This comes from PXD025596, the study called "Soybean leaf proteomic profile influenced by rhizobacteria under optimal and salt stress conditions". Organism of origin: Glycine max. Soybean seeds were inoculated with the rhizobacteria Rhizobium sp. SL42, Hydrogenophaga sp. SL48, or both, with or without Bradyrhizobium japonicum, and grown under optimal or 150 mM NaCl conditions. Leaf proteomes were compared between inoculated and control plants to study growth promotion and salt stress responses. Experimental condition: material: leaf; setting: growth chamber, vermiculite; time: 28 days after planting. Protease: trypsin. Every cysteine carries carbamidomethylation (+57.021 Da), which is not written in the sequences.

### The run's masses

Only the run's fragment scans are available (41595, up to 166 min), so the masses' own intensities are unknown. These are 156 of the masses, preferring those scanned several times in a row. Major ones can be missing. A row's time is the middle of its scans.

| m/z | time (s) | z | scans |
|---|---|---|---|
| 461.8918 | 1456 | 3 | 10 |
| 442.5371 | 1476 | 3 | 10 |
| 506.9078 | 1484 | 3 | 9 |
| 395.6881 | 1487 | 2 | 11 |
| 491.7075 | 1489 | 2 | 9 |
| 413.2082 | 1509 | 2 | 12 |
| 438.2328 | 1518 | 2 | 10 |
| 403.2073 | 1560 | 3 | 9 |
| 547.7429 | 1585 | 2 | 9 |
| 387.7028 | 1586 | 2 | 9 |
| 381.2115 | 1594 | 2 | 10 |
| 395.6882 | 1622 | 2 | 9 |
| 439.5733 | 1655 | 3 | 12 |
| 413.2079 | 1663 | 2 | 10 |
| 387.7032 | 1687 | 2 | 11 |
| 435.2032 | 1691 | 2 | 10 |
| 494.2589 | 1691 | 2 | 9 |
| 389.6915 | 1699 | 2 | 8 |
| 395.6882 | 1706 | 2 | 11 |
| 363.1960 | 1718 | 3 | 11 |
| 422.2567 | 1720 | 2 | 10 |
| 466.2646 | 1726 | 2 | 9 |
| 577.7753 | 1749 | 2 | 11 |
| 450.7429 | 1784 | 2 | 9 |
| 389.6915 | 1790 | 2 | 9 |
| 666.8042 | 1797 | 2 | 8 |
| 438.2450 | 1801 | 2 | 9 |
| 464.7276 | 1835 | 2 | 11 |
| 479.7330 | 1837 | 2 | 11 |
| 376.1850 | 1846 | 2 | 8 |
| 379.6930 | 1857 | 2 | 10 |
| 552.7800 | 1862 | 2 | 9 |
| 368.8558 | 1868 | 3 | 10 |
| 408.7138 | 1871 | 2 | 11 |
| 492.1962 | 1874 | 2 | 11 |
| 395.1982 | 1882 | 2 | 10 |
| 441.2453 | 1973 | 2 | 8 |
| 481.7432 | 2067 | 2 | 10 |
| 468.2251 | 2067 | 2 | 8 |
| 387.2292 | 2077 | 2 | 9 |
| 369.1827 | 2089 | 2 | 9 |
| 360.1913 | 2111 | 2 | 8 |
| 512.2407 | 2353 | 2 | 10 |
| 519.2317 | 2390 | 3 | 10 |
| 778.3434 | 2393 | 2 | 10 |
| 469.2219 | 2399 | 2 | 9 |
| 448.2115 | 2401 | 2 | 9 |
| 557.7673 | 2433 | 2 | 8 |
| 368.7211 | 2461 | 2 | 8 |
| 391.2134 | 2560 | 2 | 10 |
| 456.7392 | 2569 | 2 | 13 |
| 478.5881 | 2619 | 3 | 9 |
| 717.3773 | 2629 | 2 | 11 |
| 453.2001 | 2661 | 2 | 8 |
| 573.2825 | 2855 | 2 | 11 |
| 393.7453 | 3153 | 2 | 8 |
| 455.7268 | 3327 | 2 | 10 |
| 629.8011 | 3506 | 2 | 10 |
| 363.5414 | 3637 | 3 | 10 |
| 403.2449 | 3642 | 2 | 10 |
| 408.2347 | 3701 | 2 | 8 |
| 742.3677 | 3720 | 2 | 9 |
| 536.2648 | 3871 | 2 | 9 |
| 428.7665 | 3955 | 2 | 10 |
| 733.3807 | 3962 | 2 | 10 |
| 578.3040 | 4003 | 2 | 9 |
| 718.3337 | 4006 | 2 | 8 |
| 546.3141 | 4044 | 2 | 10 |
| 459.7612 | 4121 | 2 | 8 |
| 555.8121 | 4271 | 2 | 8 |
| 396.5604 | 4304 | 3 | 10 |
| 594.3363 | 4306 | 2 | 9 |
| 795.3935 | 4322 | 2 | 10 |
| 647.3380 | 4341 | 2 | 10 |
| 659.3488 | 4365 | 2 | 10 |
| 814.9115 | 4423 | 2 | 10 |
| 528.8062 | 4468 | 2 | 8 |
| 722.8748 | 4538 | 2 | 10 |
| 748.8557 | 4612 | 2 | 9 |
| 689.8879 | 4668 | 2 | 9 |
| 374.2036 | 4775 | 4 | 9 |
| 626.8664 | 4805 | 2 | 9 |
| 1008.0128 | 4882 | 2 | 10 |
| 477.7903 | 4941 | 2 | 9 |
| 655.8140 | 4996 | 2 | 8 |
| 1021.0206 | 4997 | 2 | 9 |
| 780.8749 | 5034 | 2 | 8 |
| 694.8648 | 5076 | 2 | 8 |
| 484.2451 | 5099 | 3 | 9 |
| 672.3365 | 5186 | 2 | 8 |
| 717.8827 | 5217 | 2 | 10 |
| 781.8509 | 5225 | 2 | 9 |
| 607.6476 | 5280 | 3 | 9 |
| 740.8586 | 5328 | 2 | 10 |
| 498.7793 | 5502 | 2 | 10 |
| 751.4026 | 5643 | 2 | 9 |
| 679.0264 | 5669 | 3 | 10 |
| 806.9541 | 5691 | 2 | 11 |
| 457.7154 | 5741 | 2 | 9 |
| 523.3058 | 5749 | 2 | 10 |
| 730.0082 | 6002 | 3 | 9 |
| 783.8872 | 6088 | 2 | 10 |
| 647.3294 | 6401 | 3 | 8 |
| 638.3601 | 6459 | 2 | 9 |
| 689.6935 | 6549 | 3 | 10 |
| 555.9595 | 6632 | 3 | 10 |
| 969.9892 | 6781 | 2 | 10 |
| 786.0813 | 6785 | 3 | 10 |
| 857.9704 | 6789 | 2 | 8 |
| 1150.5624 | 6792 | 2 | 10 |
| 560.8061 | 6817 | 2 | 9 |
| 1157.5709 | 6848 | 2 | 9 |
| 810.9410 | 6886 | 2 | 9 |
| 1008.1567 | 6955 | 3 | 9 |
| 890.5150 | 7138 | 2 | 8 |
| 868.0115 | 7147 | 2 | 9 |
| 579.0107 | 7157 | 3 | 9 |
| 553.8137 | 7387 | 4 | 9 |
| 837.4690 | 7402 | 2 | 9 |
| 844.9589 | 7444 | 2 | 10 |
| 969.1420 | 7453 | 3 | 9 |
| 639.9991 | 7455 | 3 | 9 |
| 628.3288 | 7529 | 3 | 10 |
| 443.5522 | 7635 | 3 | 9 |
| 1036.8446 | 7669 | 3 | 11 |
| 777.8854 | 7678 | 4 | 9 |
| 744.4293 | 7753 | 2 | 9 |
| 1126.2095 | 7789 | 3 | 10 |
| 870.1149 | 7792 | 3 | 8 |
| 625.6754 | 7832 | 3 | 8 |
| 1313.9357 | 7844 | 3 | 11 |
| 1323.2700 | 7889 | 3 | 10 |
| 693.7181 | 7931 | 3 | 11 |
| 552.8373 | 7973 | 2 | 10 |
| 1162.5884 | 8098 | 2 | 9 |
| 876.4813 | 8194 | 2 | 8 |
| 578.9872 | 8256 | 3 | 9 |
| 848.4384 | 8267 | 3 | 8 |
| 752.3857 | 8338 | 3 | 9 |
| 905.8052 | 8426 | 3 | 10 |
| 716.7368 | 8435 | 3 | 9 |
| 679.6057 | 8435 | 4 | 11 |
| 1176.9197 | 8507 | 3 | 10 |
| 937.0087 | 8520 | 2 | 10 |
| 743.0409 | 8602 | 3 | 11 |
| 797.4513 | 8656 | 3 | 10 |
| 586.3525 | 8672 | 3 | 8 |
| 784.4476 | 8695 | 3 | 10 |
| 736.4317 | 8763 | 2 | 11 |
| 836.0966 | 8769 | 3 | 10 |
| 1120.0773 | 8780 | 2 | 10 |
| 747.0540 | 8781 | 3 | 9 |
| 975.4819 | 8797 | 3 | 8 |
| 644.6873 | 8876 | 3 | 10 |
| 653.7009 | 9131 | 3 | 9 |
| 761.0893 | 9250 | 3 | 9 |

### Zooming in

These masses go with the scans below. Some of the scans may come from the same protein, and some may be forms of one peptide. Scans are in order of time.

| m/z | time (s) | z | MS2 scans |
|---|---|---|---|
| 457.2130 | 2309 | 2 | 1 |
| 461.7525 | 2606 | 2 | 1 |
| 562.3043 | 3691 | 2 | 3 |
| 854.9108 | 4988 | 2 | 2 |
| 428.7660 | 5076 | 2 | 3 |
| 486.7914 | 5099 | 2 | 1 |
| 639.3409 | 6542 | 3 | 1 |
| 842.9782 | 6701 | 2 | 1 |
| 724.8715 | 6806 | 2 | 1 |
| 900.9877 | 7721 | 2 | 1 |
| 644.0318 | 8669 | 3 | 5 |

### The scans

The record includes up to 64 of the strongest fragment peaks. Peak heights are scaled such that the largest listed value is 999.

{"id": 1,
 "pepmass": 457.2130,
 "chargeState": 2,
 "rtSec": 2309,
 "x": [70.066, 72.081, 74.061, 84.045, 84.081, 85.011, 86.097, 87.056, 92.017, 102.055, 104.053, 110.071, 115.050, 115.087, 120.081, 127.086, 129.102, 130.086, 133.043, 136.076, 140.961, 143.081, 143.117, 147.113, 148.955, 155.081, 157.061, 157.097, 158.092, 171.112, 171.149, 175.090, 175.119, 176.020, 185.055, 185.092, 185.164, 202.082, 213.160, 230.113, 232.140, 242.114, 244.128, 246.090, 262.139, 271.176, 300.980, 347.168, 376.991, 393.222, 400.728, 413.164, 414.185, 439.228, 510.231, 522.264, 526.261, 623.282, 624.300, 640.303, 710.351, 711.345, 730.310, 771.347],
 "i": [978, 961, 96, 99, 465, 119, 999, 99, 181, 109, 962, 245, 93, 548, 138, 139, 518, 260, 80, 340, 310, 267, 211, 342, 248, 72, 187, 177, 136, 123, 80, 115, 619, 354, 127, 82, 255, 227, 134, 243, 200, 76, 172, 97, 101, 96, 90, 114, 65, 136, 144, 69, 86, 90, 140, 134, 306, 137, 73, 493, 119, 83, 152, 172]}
Fragment assignments: y1 (175.12); y3 (439.23); y4 (526.26); y5 (640.30); y6 (771.35); b2 (143.08); y1-NH3 (158.09); y5-NH3 (623.28); a2 (115.09); Imm-T (74.06); Imm-N (87.06); Imm-M (104.05); Imm-Y (136.08)
Assignment: AAMNSYTR (highly likely)
Another precursor seems to contribute: SPGYYDGR (2+), giving b2 (185.09); y2 (232.14); b3 (242.11); y3 (347.17); y4 (510.23); y6 (730.31)

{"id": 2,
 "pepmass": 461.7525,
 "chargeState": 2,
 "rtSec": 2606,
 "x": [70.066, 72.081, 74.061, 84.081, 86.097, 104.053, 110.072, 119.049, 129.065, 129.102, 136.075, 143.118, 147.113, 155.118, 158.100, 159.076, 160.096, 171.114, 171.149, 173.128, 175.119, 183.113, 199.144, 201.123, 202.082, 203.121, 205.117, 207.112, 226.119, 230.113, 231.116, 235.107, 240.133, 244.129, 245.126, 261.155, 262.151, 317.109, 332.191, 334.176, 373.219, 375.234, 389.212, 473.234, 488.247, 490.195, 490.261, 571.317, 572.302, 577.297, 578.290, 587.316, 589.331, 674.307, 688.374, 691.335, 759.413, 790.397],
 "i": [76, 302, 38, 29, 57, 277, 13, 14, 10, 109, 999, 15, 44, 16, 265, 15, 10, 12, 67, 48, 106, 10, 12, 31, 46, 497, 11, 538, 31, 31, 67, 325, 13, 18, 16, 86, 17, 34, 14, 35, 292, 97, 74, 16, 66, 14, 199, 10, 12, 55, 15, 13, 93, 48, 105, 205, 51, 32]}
Fragment assignments: y1 (147.11); y2 (261.16); y3 (332.19); y4 (389.21); y5 (490.26); y6 (589.33); b2 (235.11); b3 (334.18); y1-H2O (129.10); y2-NH3 (244.13); y5-NH3 (473.23); y6-H2O (571.32); y6-NH3 (572.30); a2 (207.11); internal GA (129.07); internal AV-CO (143.12); internal TG (159.08); internal AV (171.11); internal VV-CO (171.15); internal VT-CO (173.13); internal VT-H2O (183.11); internal VV (199.14); internal VT (201.12); internal TGA (230.11); Imm-V (72.08); Imm-T (74.06); Imm-K-NH3 (84.08); Imm-Y (136.08)
Assignment: YAVVTGANK (almost certain)

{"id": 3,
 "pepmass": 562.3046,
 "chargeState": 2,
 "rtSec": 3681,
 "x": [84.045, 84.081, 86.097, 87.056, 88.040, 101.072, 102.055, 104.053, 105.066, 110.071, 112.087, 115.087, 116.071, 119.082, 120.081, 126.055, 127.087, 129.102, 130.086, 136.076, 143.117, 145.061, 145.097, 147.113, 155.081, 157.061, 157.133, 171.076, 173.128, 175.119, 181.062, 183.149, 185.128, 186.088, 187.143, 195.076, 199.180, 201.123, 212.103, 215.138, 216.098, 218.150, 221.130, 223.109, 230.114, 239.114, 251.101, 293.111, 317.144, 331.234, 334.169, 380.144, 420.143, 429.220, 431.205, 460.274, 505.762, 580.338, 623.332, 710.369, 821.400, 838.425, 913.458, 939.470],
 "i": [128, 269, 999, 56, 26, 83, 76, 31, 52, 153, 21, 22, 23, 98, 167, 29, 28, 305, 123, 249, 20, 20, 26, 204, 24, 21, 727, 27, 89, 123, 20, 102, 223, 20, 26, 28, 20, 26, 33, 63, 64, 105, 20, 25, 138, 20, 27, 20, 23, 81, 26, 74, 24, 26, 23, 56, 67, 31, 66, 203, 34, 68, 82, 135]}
Fragment assignments: y1 (147.11); y2 (218.15); y3 (331.23); y4 (460.27); y5 (623.33); y6 (710.37); y7 (838.43); y8 (939.47); b2 (185.13); y1-H2O (129.10); y1-NH3 (130.09); y2-NH3 (201.12); y7-NH3 (821.40); a2 (157.13); internal IT-CO (187.14); internal TQ-H2O (212.10); internal IT (215.14); internal QS (216.10); internal SY-CO (223.11); internal TQ (230.11); internal SY (251.10); internal YE (293.11); internal TQS (317.14); internal SYE (380.14); Imm-E-H2O (84.05); Imm-K-NH3 (84.08); Imm-L/I (86.10); Imm-Q (101.07); Imm-E (102.06); Imm-Y (136.08)
Assignment: AITQSYELAK (almost certain)

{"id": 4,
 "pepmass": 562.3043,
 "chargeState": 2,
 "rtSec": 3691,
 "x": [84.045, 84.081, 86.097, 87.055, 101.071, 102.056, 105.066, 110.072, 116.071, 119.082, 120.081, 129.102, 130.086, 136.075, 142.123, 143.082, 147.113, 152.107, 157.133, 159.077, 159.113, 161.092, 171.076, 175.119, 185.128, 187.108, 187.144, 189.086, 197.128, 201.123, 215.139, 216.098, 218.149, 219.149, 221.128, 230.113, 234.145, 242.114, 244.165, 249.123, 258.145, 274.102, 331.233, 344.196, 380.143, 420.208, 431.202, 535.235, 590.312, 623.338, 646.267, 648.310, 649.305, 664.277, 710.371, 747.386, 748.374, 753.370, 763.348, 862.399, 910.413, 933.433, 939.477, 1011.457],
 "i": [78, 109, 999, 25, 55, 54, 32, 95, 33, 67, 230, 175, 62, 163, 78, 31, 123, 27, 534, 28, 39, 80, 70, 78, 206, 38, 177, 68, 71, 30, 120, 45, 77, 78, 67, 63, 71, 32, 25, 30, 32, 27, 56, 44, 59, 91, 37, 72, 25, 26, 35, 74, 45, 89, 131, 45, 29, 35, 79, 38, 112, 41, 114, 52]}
Same precursor as scan 3 and at about the same time. Recurring here: scan 3's b2, y1, y2, y3, y5, y6 and y8.
Fragment assignments: y1 (147.11); y2 (218.15); y3 (331.23); y5 (623.34); y6 (710.37); y8 (939.48); b2 (185.13); y1-H2O (129.10); y1-NH3 (130.09); y2-NH3 (201.12); a2 (157.13); internal QS (216.10); internal TQ (230.11); internal SYE (380.14); Imm-E-H2O (84.05); Imm-K-NH3 (84.08); Imm-L/I (86.10); Imm-Q (101.07); Imm-E (102.06); Imm-Y (136.08)
Assignment: AITQSYELAK (almost certain)
Another precursor seems to contribute: ITFVEDGESK (2+), giving b2 (215.14); y2 (234.15); y4 (420.21); y5 (535.24); y6 (664.28); y7 (763.35); y8 (910.41); y9 (1011.46)

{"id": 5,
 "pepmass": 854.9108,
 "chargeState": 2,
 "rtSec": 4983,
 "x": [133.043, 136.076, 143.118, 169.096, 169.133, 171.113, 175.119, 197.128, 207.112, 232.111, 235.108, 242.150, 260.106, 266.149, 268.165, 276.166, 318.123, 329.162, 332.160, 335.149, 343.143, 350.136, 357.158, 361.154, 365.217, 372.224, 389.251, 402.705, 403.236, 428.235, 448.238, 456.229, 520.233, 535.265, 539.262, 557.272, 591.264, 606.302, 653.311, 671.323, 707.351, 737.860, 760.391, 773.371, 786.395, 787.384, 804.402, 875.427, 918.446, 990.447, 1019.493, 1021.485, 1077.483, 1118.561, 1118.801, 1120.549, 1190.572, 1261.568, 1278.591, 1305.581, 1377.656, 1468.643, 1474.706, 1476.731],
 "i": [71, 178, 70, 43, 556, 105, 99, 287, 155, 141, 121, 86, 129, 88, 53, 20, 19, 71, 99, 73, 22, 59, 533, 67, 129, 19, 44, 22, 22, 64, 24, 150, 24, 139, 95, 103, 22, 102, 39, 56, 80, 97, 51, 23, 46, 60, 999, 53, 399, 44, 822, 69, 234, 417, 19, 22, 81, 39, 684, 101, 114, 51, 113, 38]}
Fragment assignments: y1 (175.12); y2 (335.15); y3 (448.24); y4 (535.27); y5 (606.30); y6 (707.35); y7 (804.40); y7 2+ (402.71); y8 (918.45); y9 (1019.49); y10 (1118.56); y11 (1278.59); y12 (1377.66); y13 (1474.71); y13 2+ (737.86); y14 2+ (773.37); b2 (235.11); b3 (332.16); b5 (591.26); y2-NH3 (318.12); y7-H2O (786.40); a2 (207.11); internal AP (169.10); internal PV-CO (169.13); internal PV (197.13); internal VC-CO (232.11); internal VC (260.11); internal APV (268.17); internal CVT-H2O (343.14); internal PVC (357.16); internal CVT (361.15); internal PVCV (456.23); internal PVCVT (557.27); Imm-C(cam) (133.04); Imm-Y (136.08)
Assignment: YAPVCVTNPTASICR (almost certain)
Another precursor seems to contribute: GLAYDISDDQQDITR (2+), giving b2 (171.11); b3 (242.15); y2 (276.17); y3 (389.25); y6 (760.39); y7 (875.43); y8 (990.45); y9 (1077.48); y11 (1305.58)

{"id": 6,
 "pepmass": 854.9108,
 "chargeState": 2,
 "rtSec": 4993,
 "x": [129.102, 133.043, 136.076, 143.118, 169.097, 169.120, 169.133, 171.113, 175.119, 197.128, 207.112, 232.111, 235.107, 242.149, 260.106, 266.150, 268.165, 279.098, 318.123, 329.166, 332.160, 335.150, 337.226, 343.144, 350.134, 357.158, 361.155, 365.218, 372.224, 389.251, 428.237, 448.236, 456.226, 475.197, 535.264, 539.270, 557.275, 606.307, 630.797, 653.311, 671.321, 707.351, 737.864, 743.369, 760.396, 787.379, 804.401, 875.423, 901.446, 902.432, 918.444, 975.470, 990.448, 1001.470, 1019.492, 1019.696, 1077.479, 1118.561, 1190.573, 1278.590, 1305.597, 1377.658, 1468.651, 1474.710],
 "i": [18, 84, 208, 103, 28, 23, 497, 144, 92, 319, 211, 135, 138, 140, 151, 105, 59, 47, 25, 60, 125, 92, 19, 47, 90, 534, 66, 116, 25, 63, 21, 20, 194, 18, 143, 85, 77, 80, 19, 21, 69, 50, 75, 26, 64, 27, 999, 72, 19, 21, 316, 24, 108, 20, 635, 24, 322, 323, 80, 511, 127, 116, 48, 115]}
Same precursor as scan 5 and at about the same time. Recurring here: that scan's y7, y8, y9, y10, y11, y12, y13 and y13 2+.
Fragment assignments: y1 (175.12); y2 (335.15); y3 (448.24); y4 (535.26); y5 (606.31); y6 (707.35); y7 (804.40); y8 (918.44); y9 (1019.49); y10 (1118.56); y11 (1278.59); y12 (1377.66); y13 (1474.71); y13 2+ (737.86); b2 (235.11); b3 (332.16); y2-NH3 (318.12); y7-NH3 (787.38); y11-H2O 2+ (630.80); a2 (207.11); internal AP (169.10); internal PV-CO (169.13); internal PV (197.13); internal VC-CO (232.11); internal VC (260.11); internal APV (268.17); internal CVT-H2O (343.14); internal PVC (357.16); internal CVT (361.16); internal PVCV (456.23); internal CVTN (475.20); internal PVCVT (557.28); internal PVCVTN (671.32); Imm-C(cam) (133.04); Imm-Y (136.08)
Assignment: YAPVCVTNPTASICR (almost certain)
Another precursor seems to contribute: GLAYDISDDQQDITR (2+), giving b2 (171.11); b3 (242.15); y3 (389.25); y6 (760.40); y7 (875.42); y8 (990.45); y9 (1077.48); y11 (1305.60); y12 (1468.65)

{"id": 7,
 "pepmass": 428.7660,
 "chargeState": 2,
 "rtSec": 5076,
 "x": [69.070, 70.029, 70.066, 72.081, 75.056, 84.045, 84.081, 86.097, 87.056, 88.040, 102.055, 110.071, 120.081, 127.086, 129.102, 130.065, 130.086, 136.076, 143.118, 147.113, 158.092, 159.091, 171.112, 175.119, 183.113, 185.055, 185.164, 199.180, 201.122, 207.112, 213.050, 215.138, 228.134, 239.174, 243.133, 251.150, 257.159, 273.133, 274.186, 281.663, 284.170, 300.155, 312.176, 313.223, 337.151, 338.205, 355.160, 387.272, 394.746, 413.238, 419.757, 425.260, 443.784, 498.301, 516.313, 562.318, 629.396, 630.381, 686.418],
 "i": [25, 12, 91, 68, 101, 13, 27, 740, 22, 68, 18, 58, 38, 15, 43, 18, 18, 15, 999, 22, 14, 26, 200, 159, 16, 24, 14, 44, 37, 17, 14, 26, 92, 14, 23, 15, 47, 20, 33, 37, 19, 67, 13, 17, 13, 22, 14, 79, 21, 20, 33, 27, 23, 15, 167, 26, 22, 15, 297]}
Fragment assignments: y1 (175.12); y2 (274.19); y3 (387.27); y4 (516.31); y5 (629.40); y6 (686.42); b2 (171.11); b3 (228.13); y1-NH3 (158.09); y2-NH3 (257.16); y4-H2O (498.30); a2 (143.12); parent-H2O 2+ (419.76); internal LE-CO (215.14); internal LE (243.13); internal GLE (300.16); internal IGLE (413.24); Imm-V (72.08); Imm-E-H2O (84.05); Imm-L/I (86.10); Imm-E (102.06)
Assignment: GIGLEIVR (almost certain)

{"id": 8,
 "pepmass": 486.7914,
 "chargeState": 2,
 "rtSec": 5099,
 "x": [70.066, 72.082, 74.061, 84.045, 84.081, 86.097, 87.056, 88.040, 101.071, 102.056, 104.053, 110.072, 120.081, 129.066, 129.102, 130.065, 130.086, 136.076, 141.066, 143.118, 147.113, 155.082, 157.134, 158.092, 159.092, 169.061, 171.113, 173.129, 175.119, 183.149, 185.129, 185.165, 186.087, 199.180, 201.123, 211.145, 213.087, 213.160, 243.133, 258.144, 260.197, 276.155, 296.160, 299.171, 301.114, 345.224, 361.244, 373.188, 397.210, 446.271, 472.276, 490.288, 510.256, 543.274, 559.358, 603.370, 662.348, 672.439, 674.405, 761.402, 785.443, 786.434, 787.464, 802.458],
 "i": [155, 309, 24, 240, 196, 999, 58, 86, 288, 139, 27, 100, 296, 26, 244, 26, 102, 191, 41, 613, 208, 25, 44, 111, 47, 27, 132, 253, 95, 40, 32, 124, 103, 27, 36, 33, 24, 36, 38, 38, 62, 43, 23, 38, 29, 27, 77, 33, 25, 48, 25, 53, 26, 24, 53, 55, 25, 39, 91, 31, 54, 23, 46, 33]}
Fragment assignments: y1 (147.11); y2 (260.20); y3 (361.24); y4 (490.29); y5 (603.37); y6 (674.41); b2 (171.11); b3 (299.17); y1-H2O (129.10); y1-NH3 (130.09); y4-H2O (472.28); y7-NH3 (785.44); a2 (143.12); Imm-T (74.06); Imm-E-H2O (84.05); Imm-K-NH3 (84.08); Imm-L/I (86.10); Imm-Q (101.07); Imm-E (102.06)
Assignment: GLQALETLK (almost certain)

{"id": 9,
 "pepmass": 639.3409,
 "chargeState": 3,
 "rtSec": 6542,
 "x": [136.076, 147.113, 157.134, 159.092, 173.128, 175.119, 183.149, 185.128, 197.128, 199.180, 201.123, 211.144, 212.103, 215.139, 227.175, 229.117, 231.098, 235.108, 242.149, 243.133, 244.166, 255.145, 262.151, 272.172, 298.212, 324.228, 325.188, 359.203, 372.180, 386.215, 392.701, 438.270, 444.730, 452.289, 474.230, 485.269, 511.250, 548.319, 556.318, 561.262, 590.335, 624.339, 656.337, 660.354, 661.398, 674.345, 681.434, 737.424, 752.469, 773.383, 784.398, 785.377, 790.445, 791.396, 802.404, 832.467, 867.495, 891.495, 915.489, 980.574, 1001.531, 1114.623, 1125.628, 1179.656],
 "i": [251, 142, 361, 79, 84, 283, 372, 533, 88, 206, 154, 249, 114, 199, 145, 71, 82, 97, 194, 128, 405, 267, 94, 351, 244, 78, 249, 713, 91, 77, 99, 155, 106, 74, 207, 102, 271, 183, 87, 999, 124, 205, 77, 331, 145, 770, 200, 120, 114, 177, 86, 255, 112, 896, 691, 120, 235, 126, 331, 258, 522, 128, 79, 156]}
Fragment assignments: y1 (175.12); y2 (272.17); y3 (359.20); y4 (474.23); y5 (561.26); y6 (674.35); y7 (802.40); y8 (915.49); y10 (1125.63); b6 (660.35); b7 (791.40); b8 2+ (444.73); b9 (1001.53); b10 (1114.62); y2-NH3 (255.15); y6-H2O (656.34); y7-H2O (784.40); y7-NH3 (785.38); y7-H2O 2+ (392.70); b7-H2O (773.38); internal SL-CO (173.13); internal PL-CO (183.15); internal LL-CO (199.18); internal SL (201.12); internal PL (211.14); internal LL (227.18); internal TE (231.10); internal LQ (242.15); internal PLL (324.23); internal PLLQ (452.29)
Assignment: KTTESLMPLLQLSDSPR (almost certain)
Another precursor seems to contribute: ALILDAPNLIPK (2+), giving y1 (147.11); b2 (185.13); y2 (244.17); b3 (298.21); y7 (752.47); y8 (867.50); y9 (980.57)

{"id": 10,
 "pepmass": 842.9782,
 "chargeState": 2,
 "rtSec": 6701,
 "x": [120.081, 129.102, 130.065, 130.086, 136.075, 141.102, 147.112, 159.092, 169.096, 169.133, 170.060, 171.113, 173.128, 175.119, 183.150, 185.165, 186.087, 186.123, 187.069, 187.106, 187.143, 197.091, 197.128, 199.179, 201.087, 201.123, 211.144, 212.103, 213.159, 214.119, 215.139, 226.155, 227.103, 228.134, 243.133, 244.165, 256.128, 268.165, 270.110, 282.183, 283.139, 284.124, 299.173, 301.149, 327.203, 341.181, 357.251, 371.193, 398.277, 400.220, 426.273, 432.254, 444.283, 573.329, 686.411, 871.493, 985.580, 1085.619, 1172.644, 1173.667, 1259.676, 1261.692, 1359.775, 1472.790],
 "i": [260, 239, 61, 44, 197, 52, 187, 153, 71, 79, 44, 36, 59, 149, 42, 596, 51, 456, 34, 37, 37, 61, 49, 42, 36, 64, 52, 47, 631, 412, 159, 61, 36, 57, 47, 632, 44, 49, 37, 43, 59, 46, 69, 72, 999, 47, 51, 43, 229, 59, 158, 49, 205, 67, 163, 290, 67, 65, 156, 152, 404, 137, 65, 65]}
Fragment assignments: y1 (147.11); y2 (244.17); y3 (357.25); y4 (444.28); y5 (573.33); y6 (686.41); y10 (1085.62); y11 (1172.64); y12 (1259.68); y14 (1472.79); b2 (213.16); b3 (327.20); b4 (426.27); b9 (871.49); y1-H2O (129.10); y1-NH3 (130.09); y2-H2O (226.16); a2 (185.17); a4 (398.28); internal VS-H2O (169.10); internal LG (171.11); internal SL-CO (173.13); internal LP-CO (183.15); internal GQ (186.09); internal VN-CO (186.12); internal VS (187.11); internal TL-CO (187.14); internal TL-H2O (197.13); internal SL (201.12); internal LP (211.14); internal VN (214.12); internal TL (215.14); internal LE (243.13); internal NVS-H2O (283.14); internal LGQ (299.17); internal NVS (301.15); internal QLE (371.19); internal VNVS (400.22)
Assignment: IVNVSSTLGQLESLPK (almost certain)

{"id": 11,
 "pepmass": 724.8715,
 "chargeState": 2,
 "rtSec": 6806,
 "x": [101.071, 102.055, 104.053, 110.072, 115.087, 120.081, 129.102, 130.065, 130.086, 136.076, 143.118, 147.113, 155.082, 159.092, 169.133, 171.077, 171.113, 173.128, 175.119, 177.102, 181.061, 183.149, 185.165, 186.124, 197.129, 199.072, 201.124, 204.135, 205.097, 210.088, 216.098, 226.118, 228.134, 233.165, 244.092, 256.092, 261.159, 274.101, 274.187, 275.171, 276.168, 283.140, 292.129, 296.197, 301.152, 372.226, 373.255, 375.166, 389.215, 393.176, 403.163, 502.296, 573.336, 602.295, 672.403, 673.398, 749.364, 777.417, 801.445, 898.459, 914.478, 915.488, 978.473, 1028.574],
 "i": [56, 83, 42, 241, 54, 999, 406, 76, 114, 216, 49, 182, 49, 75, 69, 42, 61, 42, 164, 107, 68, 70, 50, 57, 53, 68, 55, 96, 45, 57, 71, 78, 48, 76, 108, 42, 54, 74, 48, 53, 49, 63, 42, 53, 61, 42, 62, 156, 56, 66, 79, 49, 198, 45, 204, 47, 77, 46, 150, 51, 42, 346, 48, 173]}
Fragment assignments: y1 (175.12); y2 (274.19); y3 (373.26); y4 (502.30); y5 (573.34); y6 (672.40); y7 (801.45); y8 (915.49); y9 (1028.57); b3 (274.10); y8-NH3 (898.46); b2-H2O (199.07); b3-H2O (256.09); b4-H2O (403.16); a1 (102.06); internal VA-CO (143.12); internal VA (171.11); internal GF-CO (177.10); internal GF (205.10); internal NE-CO (216.10); internal LN (228.13); internal FL-CO (233.17); internal NE (244.09); internal FL (261.16); internal SGF (292.13); Imm-F (120.08)
Assignment: ESGFLNEVAEVVR (almost certain)
Another precursor seems to contribute: KGDVMAFPQGLLHFQINAGK (3+), giving y1 (147.11); b2 (186.12); y2 (204.14); y3 (275.17); b3 (301.15); y4 (389.22); b6 (602.30); b7 (749.36); y8 (914.48)

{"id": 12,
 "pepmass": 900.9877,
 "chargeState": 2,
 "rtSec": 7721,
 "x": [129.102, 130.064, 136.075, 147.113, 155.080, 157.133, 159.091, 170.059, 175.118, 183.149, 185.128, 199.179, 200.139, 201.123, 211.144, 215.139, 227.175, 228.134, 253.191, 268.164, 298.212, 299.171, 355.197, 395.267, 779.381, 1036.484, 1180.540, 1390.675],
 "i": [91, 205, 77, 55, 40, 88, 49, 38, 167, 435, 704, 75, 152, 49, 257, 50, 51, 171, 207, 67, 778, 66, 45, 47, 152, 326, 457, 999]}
Fragment assignments: y1 (175.12); y8 (1036.48); y10 (1180.54); y12 (1390.68); b2 (185.13); b3 (298.21); a2 (157.13); internal LP-CO (183.15); internal LL-CO (199.18); internal LP (211.14); internal LL (227.18); internal PIG (268.16); internal PIGS (355.20); internal ALLP (395.27); Imm-Y (136.08)
Assignment: LALLPIGSPSGFFYYR (highly likely)

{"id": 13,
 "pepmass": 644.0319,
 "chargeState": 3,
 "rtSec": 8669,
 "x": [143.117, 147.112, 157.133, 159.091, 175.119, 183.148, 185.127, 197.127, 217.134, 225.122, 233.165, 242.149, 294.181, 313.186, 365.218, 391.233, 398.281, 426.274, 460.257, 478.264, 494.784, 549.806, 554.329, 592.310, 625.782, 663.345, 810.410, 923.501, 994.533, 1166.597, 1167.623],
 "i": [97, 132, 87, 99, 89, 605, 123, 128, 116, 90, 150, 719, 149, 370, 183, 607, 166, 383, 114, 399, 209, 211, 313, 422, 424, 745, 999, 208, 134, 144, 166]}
Fragment assignments: y1 (147.11); y2 (294.18); y3 (391.23); y4 (478.26); y5 (592.31); y6 (663.35); y7 (810.41); y8 (923.50); y9 (994.53); b3 (242.15); b4 (313.19); b5 (426.27); b6 (554.33); y4-H2O (460.26); internal LA-CO (157.13); internal LA (185.13)
Assignment: AGLALQPIATALFANSPFK (almost certain)

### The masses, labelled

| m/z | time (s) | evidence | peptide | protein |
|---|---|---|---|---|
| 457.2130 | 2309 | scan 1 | AAMNSYTR | a variant or close relative of Short-chain dehydrogenase/reductase (K7KC62) |
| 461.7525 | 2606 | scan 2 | YAVVTGANK | Short-chain dehydrogenase/reductase (K7KC62) |
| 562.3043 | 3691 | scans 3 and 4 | AITQSYELAK | a variant or close relative of Short-chain dehydrogenase/reductase (K7KC62) |
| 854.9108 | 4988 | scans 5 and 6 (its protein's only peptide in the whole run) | YAPVCVTNPTASICR | Photosystem II 5 kDa protein, chloroplastic (K7LI79) (rests on one peptide) |
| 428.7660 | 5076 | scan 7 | GIGLEIVR | Short-chain dehydrogenase/reductase (K7KC62) |
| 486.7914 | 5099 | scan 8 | GLQALETLK | Short-chain dehydrogenase/reductase (K7KC62) |
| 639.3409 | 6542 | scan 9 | KTTESLMPLLQLSDSPR | Short-chain dehydrogenase/reductase (K7KC62) |
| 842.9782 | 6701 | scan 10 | IVNVSSTLGQLESLPK | Short-chain dehydrogenase/reductase (K7KC62) |
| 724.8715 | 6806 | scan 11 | ESGFLNEVAEVVR | Glutamate--cysteine ligase (A0A0R0IL99) |
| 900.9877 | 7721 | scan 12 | LALLPIGSPSGFFYYR | Short-chain dehydrogenase/reductase (K7KC62) |
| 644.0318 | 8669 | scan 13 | AGLALQPIATALFANSPFK | Glutamate--cysteine ligase (A0A0R0IL99) |

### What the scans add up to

- Scans 1, 2, 3, 4, 7, 8, 9, 10 and 12: 8 peptides of Short-chain dehydrogenase/reductase (LOC100801677, K7KC62) or of its close relatives.
- Scans 11 and 13: 2 peptides of Glutamate--cysteine ligase (GLYMA_08G014300, A0A0R0IL99). These scans cover residues 259-277 and 468-480 of its 510 residues.